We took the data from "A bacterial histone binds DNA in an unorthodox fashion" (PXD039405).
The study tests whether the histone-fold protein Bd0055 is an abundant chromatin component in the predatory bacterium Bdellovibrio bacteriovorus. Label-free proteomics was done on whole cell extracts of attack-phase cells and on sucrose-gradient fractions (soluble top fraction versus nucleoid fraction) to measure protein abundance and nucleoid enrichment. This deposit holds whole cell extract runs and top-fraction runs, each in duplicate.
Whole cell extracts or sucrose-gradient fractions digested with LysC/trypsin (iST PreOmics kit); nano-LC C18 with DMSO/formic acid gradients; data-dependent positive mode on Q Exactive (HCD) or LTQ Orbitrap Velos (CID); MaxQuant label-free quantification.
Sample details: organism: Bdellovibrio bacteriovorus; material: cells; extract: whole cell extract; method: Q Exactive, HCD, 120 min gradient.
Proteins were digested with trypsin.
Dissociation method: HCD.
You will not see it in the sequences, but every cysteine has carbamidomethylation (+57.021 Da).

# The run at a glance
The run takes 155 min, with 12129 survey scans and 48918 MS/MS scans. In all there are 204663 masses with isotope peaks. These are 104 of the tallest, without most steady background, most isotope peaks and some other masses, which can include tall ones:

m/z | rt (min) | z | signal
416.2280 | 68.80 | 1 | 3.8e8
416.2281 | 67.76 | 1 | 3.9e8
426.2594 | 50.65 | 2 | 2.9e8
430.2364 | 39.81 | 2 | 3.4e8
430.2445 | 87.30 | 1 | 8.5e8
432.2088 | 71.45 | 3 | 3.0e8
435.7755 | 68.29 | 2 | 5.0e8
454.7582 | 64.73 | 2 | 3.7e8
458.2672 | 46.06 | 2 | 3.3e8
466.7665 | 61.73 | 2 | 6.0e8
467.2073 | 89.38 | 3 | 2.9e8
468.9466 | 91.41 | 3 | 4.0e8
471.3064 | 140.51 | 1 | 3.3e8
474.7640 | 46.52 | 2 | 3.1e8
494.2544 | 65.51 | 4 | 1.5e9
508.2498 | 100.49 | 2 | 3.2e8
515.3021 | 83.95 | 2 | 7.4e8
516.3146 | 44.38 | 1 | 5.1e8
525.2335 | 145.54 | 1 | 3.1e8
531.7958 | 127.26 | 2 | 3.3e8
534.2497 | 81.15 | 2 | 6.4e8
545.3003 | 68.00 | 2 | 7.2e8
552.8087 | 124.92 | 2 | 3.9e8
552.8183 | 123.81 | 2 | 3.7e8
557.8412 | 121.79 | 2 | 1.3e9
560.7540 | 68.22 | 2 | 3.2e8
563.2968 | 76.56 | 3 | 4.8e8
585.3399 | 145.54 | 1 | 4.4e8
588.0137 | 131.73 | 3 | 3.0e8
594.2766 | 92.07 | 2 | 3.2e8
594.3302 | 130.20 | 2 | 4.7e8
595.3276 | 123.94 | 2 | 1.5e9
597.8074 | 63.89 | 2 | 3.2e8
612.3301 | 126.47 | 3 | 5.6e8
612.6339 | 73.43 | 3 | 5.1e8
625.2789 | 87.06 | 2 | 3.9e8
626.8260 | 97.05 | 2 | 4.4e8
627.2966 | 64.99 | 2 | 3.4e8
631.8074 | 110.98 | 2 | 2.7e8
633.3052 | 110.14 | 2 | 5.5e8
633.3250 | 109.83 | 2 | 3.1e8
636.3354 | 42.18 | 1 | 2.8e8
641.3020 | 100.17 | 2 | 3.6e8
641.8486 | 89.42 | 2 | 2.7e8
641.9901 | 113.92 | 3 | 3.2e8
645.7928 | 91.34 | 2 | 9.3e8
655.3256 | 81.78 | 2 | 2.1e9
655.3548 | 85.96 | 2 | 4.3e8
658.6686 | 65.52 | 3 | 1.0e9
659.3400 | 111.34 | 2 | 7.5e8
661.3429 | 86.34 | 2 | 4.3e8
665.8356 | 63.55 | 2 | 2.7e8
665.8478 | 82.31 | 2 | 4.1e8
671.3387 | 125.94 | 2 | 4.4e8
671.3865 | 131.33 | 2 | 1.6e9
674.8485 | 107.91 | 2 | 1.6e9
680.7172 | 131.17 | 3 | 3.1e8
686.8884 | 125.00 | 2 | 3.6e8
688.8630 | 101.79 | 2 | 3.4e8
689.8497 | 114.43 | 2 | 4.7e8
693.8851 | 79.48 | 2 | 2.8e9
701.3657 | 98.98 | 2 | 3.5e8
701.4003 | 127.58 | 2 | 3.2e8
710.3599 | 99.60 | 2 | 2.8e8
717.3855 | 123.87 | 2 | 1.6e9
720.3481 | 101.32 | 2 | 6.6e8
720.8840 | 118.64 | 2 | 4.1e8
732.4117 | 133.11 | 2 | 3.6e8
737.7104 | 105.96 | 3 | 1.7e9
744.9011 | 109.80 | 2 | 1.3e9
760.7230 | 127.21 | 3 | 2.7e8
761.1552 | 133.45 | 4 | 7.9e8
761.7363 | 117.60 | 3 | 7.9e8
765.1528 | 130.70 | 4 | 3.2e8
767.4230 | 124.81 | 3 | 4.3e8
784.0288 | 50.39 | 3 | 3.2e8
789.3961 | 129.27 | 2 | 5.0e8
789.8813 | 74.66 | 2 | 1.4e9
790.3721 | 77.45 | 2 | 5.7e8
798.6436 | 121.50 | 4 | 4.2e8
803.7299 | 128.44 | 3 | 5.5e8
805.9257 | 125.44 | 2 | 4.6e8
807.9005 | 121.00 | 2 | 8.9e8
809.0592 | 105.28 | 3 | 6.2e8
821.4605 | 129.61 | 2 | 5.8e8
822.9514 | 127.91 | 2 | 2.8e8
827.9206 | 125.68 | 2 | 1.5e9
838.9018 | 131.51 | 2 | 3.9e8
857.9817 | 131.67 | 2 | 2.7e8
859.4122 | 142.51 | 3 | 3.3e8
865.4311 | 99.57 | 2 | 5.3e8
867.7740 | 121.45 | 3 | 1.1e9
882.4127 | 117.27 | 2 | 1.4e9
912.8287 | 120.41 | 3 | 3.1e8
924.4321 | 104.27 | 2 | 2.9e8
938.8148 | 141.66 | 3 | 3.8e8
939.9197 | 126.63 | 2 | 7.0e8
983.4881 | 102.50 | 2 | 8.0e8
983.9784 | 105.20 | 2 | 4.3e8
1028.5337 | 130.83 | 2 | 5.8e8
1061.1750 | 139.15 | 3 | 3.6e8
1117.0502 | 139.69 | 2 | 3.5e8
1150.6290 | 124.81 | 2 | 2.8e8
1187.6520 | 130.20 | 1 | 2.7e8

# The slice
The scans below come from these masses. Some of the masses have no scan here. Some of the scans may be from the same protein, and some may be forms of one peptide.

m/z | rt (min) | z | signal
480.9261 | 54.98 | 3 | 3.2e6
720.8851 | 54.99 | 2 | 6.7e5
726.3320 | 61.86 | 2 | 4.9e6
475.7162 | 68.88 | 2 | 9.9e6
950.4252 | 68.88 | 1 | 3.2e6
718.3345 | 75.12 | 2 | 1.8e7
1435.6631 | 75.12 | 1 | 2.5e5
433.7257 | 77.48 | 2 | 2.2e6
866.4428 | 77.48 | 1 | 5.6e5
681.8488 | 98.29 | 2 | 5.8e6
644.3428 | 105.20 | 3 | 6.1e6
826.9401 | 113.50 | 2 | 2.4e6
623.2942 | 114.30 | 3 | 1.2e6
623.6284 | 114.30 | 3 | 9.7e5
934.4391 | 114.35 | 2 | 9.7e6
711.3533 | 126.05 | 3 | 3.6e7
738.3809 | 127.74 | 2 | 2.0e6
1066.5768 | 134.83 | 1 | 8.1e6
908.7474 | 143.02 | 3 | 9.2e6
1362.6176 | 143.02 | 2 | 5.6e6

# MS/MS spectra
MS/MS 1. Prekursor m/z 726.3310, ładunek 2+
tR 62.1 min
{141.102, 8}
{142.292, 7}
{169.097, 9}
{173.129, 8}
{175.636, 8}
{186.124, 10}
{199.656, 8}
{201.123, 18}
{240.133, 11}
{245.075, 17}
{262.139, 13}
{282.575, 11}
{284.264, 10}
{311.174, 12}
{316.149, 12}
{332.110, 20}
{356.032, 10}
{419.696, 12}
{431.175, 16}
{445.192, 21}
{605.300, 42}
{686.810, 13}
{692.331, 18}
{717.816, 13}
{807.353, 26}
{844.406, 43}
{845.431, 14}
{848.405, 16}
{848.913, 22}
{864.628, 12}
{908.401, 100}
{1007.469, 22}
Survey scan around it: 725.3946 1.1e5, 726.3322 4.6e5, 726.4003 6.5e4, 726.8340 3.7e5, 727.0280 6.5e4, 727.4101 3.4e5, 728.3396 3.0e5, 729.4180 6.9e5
ID: LSDEVTDSPM[Oxidation]VDK [99%]
Source protein: MltA-interacting protein (mipA, P0A908, Escherichia coli)
Fragment annotation: {"262.139": "y2", "605.300": "y5", "692.331": "y6", "807.353": "y7", "908.401": "y8", "1007.469": "y9", "201.123": "b2", "316.149": "b3", "445.192": "b4", "844.406": "y8-CH4SO", "173.129": "a2", "717.816": "p-NH3^2", "245.075": "internal DE", "332.110": "internal SDE", "431.175": "internal SDEV"}

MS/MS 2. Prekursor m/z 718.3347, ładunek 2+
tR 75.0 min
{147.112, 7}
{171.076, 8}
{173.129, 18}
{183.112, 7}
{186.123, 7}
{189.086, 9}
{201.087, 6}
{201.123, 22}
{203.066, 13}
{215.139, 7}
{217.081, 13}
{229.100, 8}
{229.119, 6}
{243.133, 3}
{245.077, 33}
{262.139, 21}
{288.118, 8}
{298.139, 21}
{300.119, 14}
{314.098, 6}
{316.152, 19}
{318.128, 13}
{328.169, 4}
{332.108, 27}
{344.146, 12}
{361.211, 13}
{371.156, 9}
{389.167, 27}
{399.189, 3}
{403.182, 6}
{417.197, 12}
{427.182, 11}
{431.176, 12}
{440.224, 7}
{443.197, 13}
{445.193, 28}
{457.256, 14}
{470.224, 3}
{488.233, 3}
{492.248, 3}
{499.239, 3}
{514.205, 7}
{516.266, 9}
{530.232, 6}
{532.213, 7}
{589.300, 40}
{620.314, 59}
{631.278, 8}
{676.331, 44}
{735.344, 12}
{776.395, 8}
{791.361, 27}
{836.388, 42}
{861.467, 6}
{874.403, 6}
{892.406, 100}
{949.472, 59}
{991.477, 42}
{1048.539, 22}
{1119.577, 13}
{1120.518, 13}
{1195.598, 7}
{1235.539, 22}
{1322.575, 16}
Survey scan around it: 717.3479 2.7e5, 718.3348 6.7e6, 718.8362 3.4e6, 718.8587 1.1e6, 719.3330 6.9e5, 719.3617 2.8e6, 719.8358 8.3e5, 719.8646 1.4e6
Compared with scan 1, this peptide measures about 15.99 Da lighter. The peaks in common include that scan's b2, b3, b4 and y2. Shifted by that mass: that scan's y5 to 589.300, y6 to 676.331, y7 to 791.361, y8 to 892.406, y9 to 991.477.
ID: LSDEVTDSPMVDK [99%]
Source protein: MltA-interacting protein (mipA, P0A908, Escherichia coli)
Fragment annotation: {"147.112": "y1", "262.139": "y2", "361.211": "y3", "492.248": "y4", "589.300": "y5", "676.331": "y6", "791.361": "y7", "892.406": "y8", "991.477": "y9", "1120.518": "y10", "1235.539": "y11", "1322.575": "y12", "201.123": "b2", "316.152": "b3", "445.193": "b4", "874.403": "y8-H2O", "183.112": "b2-H2O", "298.139": "b3-H2O", "427.182": "b4-H2O", "173.129": "a2", "417.197": "a4", "189.086": "internal TD-CO", "203.066": "internal SD", "217.081": "internal TD", "229.100": "internal PM", "229.119": "internal EV", "245.077": "internal DE", "300.119": "internal DSP", "314.098": "internal SDE-H2O", "328.169": "internal PMV", "332.108": "internal SDE", "344.146": "internal DEV", "403.182": "internal VTDS", "431.176": "internal SDEV", "443.197": "internal PMVD"}

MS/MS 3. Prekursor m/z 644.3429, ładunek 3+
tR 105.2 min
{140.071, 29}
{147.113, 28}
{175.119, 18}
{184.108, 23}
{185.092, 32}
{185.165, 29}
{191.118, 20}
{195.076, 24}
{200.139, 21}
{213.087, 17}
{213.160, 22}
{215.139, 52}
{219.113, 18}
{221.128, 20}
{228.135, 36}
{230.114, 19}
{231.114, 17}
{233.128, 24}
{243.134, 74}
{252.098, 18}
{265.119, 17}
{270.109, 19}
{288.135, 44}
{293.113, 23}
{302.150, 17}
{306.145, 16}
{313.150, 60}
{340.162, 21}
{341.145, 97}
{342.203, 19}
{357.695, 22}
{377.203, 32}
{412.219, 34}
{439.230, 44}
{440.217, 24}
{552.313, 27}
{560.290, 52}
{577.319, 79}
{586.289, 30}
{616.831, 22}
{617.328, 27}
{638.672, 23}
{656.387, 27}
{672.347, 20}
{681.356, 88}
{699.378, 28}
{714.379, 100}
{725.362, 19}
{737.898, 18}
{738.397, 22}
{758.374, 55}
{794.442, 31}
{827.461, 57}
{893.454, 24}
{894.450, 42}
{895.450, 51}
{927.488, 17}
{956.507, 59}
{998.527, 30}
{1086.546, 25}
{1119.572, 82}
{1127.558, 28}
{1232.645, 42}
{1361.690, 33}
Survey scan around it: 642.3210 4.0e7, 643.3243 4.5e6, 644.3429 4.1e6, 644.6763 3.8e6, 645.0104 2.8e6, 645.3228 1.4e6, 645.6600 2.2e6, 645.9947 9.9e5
ID: QTGAVIEIYEIHSITEK [99%]
Source protein: AraC effector-binding domain-containing protein (Bd2765, Q6MJL0)
Fragment annotation: {"147.113": "y1", "377.203": "y3", "577.319": "y5", "714.379": "y6", "357.695": "y6^2", "827.461": "y7", "956.507": "y8", "1119.572": "y9", "560.290": "y9^2", "1232.645": "y10", "616.831": "y10^2", "1361.690": "y11", "681.356": "y11^2", "737.898": "y12^2", "230.114": "b2", "699.378": "b7", "672.347": "y11-H2O^2", "893.454": "y16-NH3^2", "213.087": "b2-NH3", "270.109": "b3-NH3", "340.162": "b4-H2O", "341.145": "b4-NH3", "439.230": "b5-H2O", "440.217": "b5-NH3", "552.313": "b6-H2O", "794.442": "b8-H2O", "1086.546": "b10-H2O", "638.672": "p-NH3^3", "185.165": "internal VI-CO", "213.160": "internal VI", "215.139": "internal IT", "228.135": "internal GAV", "243.134": "internal IE", "265.119": "internal YE-CO", "293.113": "internal YE", "342.203": "internal VIE", "617.328": "y10^2+i", "738.397": "y12^2+i"}

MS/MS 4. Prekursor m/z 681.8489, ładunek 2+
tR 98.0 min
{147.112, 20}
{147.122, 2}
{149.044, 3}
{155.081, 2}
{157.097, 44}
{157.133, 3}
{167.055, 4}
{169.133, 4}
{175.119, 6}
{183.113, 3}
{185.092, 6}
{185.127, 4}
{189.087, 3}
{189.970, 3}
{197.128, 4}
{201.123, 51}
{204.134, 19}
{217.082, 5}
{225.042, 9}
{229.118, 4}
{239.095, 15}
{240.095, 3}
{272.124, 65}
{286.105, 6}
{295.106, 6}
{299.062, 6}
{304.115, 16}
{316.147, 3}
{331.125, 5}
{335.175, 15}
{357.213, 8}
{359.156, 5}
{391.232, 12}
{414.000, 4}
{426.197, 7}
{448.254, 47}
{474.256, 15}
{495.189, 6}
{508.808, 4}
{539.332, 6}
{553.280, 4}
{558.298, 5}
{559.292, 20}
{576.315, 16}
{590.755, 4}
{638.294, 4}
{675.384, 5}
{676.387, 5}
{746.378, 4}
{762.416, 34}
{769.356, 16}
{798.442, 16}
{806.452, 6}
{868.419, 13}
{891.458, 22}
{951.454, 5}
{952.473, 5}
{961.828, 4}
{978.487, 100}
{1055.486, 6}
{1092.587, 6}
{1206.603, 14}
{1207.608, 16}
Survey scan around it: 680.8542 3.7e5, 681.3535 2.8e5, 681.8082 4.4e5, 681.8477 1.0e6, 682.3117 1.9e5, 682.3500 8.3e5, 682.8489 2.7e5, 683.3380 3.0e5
ID: GVDISESVQGPFK [99%]
Source protein: AraC effector-binding domain-containing protein (Bd2765, Q6MJL0)
Fragment annotation: {"147.112": "y1", "391.232": "y3", "448.254": "y4", "576.315": "y5", "675.384": "y6", "762.416": "y7", "891.458": "y8", "978.487": "y9", "1206.603": "y11", "157.097": "b2", "272.124": "b3", "559.292": "y5-NH3", "155.081": "internal GP", "183.113": "internal IS-H2O", "189.087": "internal SE-CO", "201.123": "internal IS", "217.082": "internal SE", "229.118": "internal DI", "286.105": "internal SES-H2O", "304.115": "internal SES", "1207.608": "y11+i"}

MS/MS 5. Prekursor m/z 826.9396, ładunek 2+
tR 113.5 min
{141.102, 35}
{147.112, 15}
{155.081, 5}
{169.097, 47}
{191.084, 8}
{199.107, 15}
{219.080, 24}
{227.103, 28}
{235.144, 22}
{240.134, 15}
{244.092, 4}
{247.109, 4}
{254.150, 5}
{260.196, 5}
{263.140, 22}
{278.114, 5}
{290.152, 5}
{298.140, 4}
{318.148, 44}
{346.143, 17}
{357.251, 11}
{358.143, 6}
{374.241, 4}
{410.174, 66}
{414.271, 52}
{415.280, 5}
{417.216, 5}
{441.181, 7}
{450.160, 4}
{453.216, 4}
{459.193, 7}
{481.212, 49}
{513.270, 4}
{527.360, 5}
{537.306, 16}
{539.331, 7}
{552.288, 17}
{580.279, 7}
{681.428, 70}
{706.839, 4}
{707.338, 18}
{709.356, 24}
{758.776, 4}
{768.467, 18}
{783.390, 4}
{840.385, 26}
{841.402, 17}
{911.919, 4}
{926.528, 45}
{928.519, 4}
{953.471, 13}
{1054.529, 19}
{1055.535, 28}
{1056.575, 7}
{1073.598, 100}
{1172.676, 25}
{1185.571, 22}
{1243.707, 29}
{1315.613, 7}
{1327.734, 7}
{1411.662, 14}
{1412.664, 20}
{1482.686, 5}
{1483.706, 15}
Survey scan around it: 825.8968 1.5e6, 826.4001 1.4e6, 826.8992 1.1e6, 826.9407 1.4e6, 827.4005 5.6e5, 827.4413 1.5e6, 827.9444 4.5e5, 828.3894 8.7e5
ID: YVM[Oxidation]AVFTGSPGIGPLK [99%]
Source protein: AraC effector-binding domain-containing protein (Bd2765, Q6MJL0)
Fragment annotation: {"147.112": "y1", "260.196": "y2", "357.251": "y3", "414.271": "y4", "527.360": "y5", "681.428": "y7", "768.467": "y8", "926.528": "y10", "1073.598": "y11", "537.306": "y11^2", "1172.676": "y12", "1243.707": "y13", "263.140": "b2", "410.174": "b3", "481.212": "b4", "580.279": "b5", "1056.575": "y11-NH3", "417.216": "b4-CH4SO", "235.144": "a2", "453.216": "a4", "552.288": "a5", "155.081": "internal PG", "191.084": "internal M[Oxidation]A-CO", "219.080": "internal M[Oxidation]A", "247.109": "internal VM[Oxidation]", "318.148": "internal VM[Oxidation]A"}
Another precursor seems to contribute: APAPEMTIMGDYNLK (2+, m/z 825.90): b2 169.097, b3 240.134, y3 374.241, y6 709.356, y8 953.471, y9 1054.529, y10 1185.571, y12 1411.662

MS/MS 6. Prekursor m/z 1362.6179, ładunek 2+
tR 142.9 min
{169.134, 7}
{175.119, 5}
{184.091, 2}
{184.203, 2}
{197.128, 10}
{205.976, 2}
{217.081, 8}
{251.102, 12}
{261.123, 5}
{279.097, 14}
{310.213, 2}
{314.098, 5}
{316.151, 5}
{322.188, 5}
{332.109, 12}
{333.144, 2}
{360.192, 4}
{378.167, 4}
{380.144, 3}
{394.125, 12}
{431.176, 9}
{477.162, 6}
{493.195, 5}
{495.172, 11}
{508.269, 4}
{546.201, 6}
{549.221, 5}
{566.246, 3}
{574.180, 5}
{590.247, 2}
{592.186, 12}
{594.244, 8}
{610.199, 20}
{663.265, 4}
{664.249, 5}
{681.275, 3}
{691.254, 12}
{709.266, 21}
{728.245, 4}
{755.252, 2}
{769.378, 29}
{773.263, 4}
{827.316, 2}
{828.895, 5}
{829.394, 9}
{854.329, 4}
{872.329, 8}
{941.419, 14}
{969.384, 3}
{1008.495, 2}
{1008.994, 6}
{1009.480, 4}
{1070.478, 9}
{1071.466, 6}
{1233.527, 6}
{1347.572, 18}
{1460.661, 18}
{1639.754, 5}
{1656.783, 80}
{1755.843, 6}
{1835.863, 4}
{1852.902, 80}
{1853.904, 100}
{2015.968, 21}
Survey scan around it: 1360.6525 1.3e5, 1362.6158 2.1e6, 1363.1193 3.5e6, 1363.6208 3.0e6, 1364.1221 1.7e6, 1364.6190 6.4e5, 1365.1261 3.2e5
ID: DYDTDVYPVPVINYEGDNFWFR [99%]
Source protein: MltA-interacting protein (mipA, P0A908, Escherichia coli)
Fragment annotation: {"175.119": "y1", "322.188": "y2", "508.269": "y3", "769.378": "y5", "941.419": "y7", "1070.478": "y8", "1233.527": "y9", "1347.572": "y10", "1460.661": "y11", "1656.783": "y13", "828.895": "y13^2", "1755.843": "y14", "1852.902": "y15", "2015.968": "y16", "1008.495": "y16^2", "279.097": "b2", "394.125": "b3", "495.172": "b4", "610.199": "b5", "709.266": "b6", "872.329": "b7", "969.384": "b8", "1639.754": "y13-NH3", "1835.863": "y15-NH3", "477.162": "b4-H2O", "592.186": "b5-H2O", "691.254": "b6-H2O", "854.329": "b7-H2O", "251.102": "a2", "681.275": "a6", "169.134": "internal PV-CO", "197.128": "internal PV", "217.081": "internal DT", "261.123": "internal YP", "310.213": "internal PVI", "314.098": "internal DTD-H2O", "316.151": "internal TDV", "332.109": "internal DTD", "360.192": "internal VYP", "378.167": "internal DVY", "380.144": "internal YDT", "431.176": "internal DTDV", "829.394": "y13^2+i", "1853.904": "y15+i"}

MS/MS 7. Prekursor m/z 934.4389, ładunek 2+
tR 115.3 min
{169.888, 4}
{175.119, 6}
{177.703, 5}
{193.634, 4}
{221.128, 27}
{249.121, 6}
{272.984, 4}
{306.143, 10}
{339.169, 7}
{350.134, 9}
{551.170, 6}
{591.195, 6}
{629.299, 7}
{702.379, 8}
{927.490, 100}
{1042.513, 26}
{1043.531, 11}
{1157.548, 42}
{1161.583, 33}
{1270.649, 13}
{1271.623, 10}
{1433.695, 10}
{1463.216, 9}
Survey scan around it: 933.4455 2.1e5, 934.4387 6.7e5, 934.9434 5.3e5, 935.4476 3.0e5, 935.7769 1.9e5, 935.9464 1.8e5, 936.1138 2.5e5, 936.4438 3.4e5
ID: TFGEYLDDPQVVEEAR [99%]
Source protein: AraC effector-binding domain-containing protein (Bd2765, Q6MJL0)
Fragment annotation: {"175.119": "y1", "702.379": "y6", "927.490": "y8", "1042.513": "y9", "1157.548": "y10", "1270.649": "y11", "1433.695": "y12", "249.121": "b2", "306.143": "b3", "221.128": "a2", "350.134": "internal GEY"}

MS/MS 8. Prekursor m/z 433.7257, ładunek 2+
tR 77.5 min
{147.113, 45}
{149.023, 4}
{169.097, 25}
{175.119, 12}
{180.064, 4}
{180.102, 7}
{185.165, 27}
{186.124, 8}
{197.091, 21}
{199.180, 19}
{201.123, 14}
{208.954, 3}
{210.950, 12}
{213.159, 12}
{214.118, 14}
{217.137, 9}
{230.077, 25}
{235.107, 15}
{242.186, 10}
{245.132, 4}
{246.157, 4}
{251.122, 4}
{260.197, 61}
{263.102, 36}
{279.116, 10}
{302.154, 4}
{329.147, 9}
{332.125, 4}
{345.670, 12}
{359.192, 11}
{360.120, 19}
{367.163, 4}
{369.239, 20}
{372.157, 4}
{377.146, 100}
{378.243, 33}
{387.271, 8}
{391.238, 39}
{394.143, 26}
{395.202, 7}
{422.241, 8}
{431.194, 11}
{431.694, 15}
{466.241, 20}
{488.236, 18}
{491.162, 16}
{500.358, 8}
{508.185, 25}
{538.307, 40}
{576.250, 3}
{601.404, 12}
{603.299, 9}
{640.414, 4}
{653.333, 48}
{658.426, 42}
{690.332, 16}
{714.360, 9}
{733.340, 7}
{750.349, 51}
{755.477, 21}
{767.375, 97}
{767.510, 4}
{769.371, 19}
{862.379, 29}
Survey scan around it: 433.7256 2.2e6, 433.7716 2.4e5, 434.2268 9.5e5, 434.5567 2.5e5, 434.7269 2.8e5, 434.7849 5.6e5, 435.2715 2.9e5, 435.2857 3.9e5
ID: VNDFMLK [99%]
Source protein: AraC effector-binding domain-containing protein (Bd2765, Q6MJL0)
Fragment annotation: {"147.113": "y1", "260.197": "y2", "391.238": "y3", "538.307": "y4", "653.333": "y5", "767.375": "y6", "214.118": "b2", "329.147": "b3", "242.186": "y2-H2O", "750.349": "y6-NH3", "197.091": "b2-NH3", "186.124": "a2", "377.146": "internal NDF", "394.143": "internal DFM", "508.185": "internal NDFM"}
Another precursor seems to contribute: VLLLGDSHAYGR (3+, m/z 434.24): y1 175.119, b2 213.159, y3 395.202, y4 466.241, y5 603.299, y6 690.332, y8 862.379

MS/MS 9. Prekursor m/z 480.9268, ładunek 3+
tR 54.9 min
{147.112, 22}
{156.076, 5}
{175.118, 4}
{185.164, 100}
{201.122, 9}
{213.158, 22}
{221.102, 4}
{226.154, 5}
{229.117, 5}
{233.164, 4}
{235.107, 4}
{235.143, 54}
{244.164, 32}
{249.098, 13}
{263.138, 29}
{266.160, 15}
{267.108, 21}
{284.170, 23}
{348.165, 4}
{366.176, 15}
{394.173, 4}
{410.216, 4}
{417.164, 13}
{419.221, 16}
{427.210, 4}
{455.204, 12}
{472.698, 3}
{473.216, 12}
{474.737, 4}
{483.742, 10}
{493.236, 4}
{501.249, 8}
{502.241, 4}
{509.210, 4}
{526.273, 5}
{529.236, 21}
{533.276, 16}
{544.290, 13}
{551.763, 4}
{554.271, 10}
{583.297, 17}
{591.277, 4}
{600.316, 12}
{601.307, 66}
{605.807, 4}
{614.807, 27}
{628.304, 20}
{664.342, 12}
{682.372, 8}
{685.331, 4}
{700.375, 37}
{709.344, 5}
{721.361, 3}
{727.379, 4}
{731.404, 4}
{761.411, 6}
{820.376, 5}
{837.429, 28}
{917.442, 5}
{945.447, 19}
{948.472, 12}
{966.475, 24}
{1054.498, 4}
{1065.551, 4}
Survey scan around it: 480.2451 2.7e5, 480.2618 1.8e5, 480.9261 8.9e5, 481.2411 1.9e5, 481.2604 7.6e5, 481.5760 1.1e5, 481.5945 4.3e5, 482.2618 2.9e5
ID: IVYVEHVGPYHK [99%]
Source protein: AraC effector-binding domain-containing protein (Bd2765, Q6MJL0)
Fragment annotation: {"147.112": "y1", "284.170": "y2", "544.290": "y4", "601.307": "y5", "700.375": "y6", "837.429": "y7", "419.221": "y7^2", "966.475": "y8", "483.742": "y8^2", "1065.551": "y9", "533.276": "y9^2", "614.807": "y10^2", "664.342": "y11^2", "213.158": "b2", "266.160": "y2-H2O", "526.273": "y4-H2O", "948.472": "y8-H2O", "474.737": "y8-H2O^2", "605.807": "y10-H2O^2", "185.164": "a2", "201.122": "internal VE-CO", "229.117": "internal VE", "235.143": "internal VY-CO", "249.098": "internal EH-H2O", "263.138": "internal VY", "267.108": "internal EH", "348.165": "internal VEH-H2O", "366.176": "internal VEH", "455.204": "internal GPYH", "529.236": "internal YVEH"}

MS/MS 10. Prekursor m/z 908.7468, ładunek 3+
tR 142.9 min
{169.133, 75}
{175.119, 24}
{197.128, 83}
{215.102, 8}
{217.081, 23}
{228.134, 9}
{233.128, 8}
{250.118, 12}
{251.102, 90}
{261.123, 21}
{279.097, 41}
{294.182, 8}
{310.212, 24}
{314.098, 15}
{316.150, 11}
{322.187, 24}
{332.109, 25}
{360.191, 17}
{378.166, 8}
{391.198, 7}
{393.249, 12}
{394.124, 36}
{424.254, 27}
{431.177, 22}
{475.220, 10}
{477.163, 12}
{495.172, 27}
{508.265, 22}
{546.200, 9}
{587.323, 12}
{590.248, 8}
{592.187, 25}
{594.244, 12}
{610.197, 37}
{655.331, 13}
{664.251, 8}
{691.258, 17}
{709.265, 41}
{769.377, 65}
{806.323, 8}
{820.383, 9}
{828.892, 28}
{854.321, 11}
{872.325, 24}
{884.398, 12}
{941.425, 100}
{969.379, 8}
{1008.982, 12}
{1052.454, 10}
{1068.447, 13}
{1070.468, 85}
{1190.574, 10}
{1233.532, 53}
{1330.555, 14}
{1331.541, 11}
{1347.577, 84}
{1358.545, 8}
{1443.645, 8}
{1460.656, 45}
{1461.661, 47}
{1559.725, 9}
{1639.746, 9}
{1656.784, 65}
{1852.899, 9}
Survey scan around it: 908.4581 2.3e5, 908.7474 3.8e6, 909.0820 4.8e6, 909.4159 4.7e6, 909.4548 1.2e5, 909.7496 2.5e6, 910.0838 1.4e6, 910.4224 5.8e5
The same neutral mass as scan 6, in a different charge state and at about the same time. Shared peaks include that scan's y7, y8, y9, y10, y11, y13, y13^2 and y15.
ID: DYDTDVYPVPVINYEGDNFWFR [99%]
Source protein: MltA-interacting protein (mipA, P0A908, Escherichia coli)
Fragment annotation: {"175.119": "y1", "322.187": "y2", "508.265": "y3", "655.331": "y4", "769.377": "y5", "884.398": "y6", "941.425": "y7", "1070.468": "y8", "1233.532": "y9", "1347.577": "y10", "1460.656": "y11", "1559.725": "y12", "1656.784": "y13", "828.892": "y13^2", "1852.899": "y15", "279.097": "b2", "394.124": "b3", "495.172": "b4", "610.197": "b5", "709.265": "b6", "872.325": "b7", "969.379": "b8", "1068.447": "b9", "1052.454": "y8-H2O", "1330.555": "y10-NH3", "1639.746": "y13-NH3", "820.383": "y13-NH3^2", "477.163": "b4-H2O", "592.187": "b5-H2O", "691.258": "b6-H2O", "854.321": "b7-H2O", "251.102": "a2", "169.133": "internal PV-CO", "197.128": "internal PV", "215.102": "internal DV", "217.081": "internal DT", "228.134": "internal IN", "233.128": "internal YP-CO", "261.123": "internal YP", "294.182": "internal PVP", "310.212": "internal PVI", "314.098": "internal DTD-H2O", "316.150": "internal TDV", "332.109": "internal DTD", "360.191": "internal VYP", "378.166": "internal DVY", "391.198": "internal INY", "393.249": "internal PVPV", "424.254": "internal PVIN", "431.177": "internal DTDV", "475.220": "internal DVYP", "1461.661": "y11+i"}

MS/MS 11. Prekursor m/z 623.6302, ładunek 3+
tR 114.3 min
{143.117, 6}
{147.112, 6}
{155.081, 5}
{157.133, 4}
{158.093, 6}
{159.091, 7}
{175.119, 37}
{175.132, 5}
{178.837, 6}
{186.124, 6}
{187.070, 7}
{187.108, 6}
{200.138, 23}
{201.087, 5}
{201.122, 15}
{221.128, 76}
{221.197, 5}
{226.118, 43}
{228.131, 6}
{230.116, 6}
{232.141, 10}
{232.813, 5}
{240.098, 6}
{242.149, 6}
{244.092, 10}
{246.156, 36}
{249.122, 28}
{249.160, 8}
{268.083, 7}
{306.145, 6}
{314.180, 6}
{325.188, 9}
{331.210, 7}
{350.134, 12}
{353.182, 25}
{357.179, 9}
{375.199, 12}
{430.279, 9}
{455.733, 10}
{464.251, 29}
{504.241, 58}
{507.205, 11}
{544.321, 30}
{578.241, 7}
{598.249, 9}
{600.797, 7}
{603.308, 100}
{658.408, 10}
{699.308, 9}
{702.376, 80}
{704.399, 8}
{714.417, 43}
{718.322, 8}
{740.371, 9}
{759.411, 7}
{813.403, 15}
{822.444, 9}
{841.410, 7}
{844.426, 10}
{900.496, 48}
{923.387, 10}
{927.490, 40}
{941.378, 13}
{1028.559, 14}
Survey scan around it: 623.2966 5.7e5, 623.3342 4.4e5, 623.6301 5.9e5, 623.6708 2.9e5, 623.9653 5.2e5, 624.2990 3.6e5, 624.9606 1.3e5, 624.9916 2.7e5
ID: TFGEYLDDPQVVEEAR with an M+1 precursor [99%]
Source protein: AraC effector-binding domain-containing protein (Bd2765, Q6MJL0)
Fragment annotation: {"175.119": "y1", "246.156": "y2", "375.199": "y3", "504.241": "y4", "603.308": "y5", "702.376": "y6", "927.490": "y8", "464.251": "y8^2", "249.122": "b2", "306.145": "b3", "598.249": "b5", "941.378": "b8", "158.093": "y1-NH3", "813.403": "y7-NH3", "455.733": "y8-NH3^2", "923.387": "b8-H2O", "221.128": "a2", "187.070": "internal GE", "201.087": "internal EA", "226.118": "internal PQ", "325.188": "internal PQV", "350.134": "internal GEY", "507.205": "internal YLDD"}

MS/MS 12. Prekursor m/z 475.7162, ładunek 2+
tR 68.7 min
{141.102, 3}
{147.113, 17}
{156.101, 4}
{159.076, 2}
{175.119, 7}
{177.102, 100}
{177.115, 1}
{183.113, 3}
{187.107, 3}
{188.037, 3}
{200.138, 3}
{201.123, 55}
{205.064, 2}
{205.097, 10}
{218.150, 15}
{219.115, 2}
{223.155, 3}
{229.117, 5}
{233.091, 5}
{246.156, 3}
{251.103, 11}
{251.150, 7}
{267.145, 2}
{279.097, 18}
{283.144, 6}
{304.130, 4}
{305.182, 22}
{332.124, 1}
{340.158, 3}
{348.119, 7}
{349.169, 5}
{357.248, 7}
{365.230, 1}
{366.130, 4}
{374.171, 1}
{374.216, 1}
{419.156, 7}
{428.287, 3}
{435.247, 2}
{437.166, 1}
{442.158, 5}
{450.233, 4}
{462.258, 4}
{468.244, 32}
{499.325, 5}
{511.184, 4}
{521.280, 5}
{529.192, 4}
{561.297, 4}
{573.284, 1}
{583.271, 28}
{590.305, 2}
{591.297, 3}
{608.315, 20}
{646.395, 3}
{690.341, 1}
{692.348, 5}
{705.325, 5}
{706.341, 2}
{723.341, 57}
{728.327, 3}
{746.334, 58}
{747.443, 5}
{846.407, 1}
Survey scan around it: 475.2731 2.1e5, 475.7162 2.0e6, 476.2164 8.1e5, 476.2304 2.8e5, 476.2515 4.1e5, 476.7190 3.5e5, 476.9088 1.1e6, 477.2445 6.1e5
ID: GFYDYSAK [99%]
Source protein: 3-hydroxybutyryl-CoA dehydrogenase (Bd1850, Q6MM00)
Fragment annotation: {"147.113": "y1", "218.150": "y2", "305.182": "y3", "468.244": "y4", "583.271": "y5", "746.334": "y6", "205.097": "b2", "200.138": "y2-H2O", "201.123": "y2-NH3", "450.233": "y4-H2O", "728.327": "y6-H2O", "177.102": "a2", "159.076": "internal SA", "233.091": "internal YS-H2O", "251.103": "internal YS", "279.097": "internal YD", "348.119": "internal DYS-H2O", "366.130": "internal DYS", "437.166": "internal DYSA", "442.158": "internal YDY", "529.192": "internal YDYS"}

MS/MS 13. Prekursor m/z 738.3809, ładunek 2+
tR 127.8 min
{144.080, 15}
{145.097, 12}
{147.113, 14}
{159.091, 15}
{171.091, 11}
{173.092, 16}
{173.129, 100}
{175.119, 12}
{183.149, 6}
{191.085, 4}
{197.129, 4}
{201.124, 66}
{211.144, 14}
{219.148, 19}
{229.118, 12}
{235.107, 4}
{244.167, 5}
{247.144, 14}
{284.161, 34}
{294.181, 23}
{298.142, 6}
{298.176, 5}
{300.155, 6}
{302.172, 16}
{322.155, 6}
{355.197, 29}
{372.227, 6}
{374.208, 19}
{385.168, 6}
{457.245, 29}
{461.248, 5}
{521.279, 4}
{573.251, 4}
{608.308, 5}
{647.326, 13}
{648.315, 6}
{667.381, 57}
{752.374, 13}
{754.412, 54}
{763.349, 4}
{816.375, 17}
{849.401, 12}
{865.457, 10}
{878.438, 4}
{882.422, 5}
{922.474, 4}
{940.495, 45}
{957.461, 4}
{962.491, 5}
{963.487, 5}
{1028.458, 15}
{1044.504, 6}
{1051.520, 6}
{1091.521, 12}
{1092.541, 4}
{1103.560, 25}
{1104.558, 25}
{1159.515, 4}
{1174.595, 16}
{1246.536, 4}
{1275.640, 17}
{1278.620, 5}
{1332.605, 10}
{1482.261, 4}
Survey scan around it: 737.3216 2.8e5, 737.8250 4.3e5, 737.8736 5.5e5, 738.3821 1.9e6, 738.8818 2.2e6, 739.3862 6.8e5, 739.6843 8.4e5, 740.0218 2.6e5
ID: SITAYWSPLYFK [99%]
Source protein: MltA-interacting protein (mipA, P0A908, Escherichia coli)
Fragment annotation: {"147.113": "y1", "294.181": "y2", "457.245": "y3", "667.381": "y5", "754.412": "y6", "940.495": "y7", "1103.560": "y8", "1174.595": "y9", "1275.640": "y10", "201.124": "b2", "302.172": "b3", "922.474": "y7-H2O", "284.161": "b3-H2O", "355.197": "b4-H2O", "173.129": "a2", "145.097": "internal TA-CO", "173.092": "internal TA", "183.149": "internal PL-CO", "211.144": "internal PL", "235.107": "internal AY", "298.176": "internal SPL", "374.208": "internal PLY", "521.279": "internal PLYF", "159.091": "imm. W", "1104.558": "y8+i"}

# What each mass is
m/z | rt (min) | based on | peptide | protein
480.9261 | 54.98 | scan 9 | IVYVEHVGPYHK | AraC effector-binding domain-containing protein (Q6MJL0)
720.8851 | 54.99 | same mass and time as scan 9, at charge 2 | IVYVEHVGPYHK | AraC effector-binding domain-containing protein (Q6MJL0)
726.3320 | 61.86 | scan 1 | LSDEVTDSPM[Oxidation]VDK | mipA
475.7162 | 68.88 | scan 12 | GFYDYSAK | 3-hydroxybutyryl-CoA dehydrogenase (Q6MM00)
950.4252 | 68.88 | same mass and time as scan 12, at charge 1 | GFYDYSAK | 3-hydroxybutyryl-CoA dehydrogenase (Q6MM00)
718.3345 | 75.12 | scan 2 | LSDEVTDSPMVDK | mipA
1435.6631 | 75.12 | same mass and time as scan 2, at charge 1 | LSDEVTDSPMVDK | mipA
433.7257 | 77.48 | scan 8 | VNDFMLK | AraC effector-binding domain-containing protein (Q6MJL0)
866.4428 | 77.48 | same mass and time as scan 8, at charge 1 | VNDFMLK | AraC effector-binding domain-containing protein (Q6MJL0)
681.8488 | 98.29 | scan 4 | GVDISESVQGPFK | AraC effector-binding domain-containing protein (Q6MJL0)
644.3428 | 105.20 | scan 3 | QTGAVIEIYEIHSITEK | AraC effector-binding domain-containing protein (Q6MJL0)
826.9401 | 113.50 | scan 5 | YVM[Oxidation]AVFTGSPGIGPLK | AraC effector-binding domain-containing protein (Q6MJL0)
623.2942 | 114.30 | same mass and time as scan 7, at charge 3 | TFGEYLDDPQVVEEAR | AraC effector-binding domain-containing protein (Q6MJL0)
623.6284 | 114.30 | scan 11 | TFGEYLDDPQVVEEAR with an M+1 precursor | AraC effector-binding domain-containing protein (Q6MJL0)
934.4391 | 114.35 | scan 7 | TFGEYLDDPQVVEEAR | AraC effector-binding domain-containing protein (Q6MJL0)
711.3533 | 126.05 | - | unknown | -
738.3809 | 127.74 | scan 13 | SITAYWSPLYFK | mipA
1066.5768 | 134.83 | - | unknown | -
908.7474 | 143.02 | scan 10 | DYDTDVYPVPVINYEGDNFWFR | mipA
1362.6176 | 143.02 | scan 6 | DYDTDVYPVPVINYEGDNFWFR | mipA

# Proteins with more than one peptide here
- Scans 1, 2, 6, 10 and 13: 3 peptides of MltA-interacting protein (mipA, P0A908, Escherichia coli). These scans cover residues 41-62, 79-90 and 222-234 of its 248 residues.
- Scans 3, 4, 5, 7, 8, 9 and 11: 6 peptides of AraC effector-binding domain-containing protein (Bd2765, Q6MJL0). These scans cover residues 28-52, 74-89, 119-134, 139-145 and 150-166 of its 178 residues.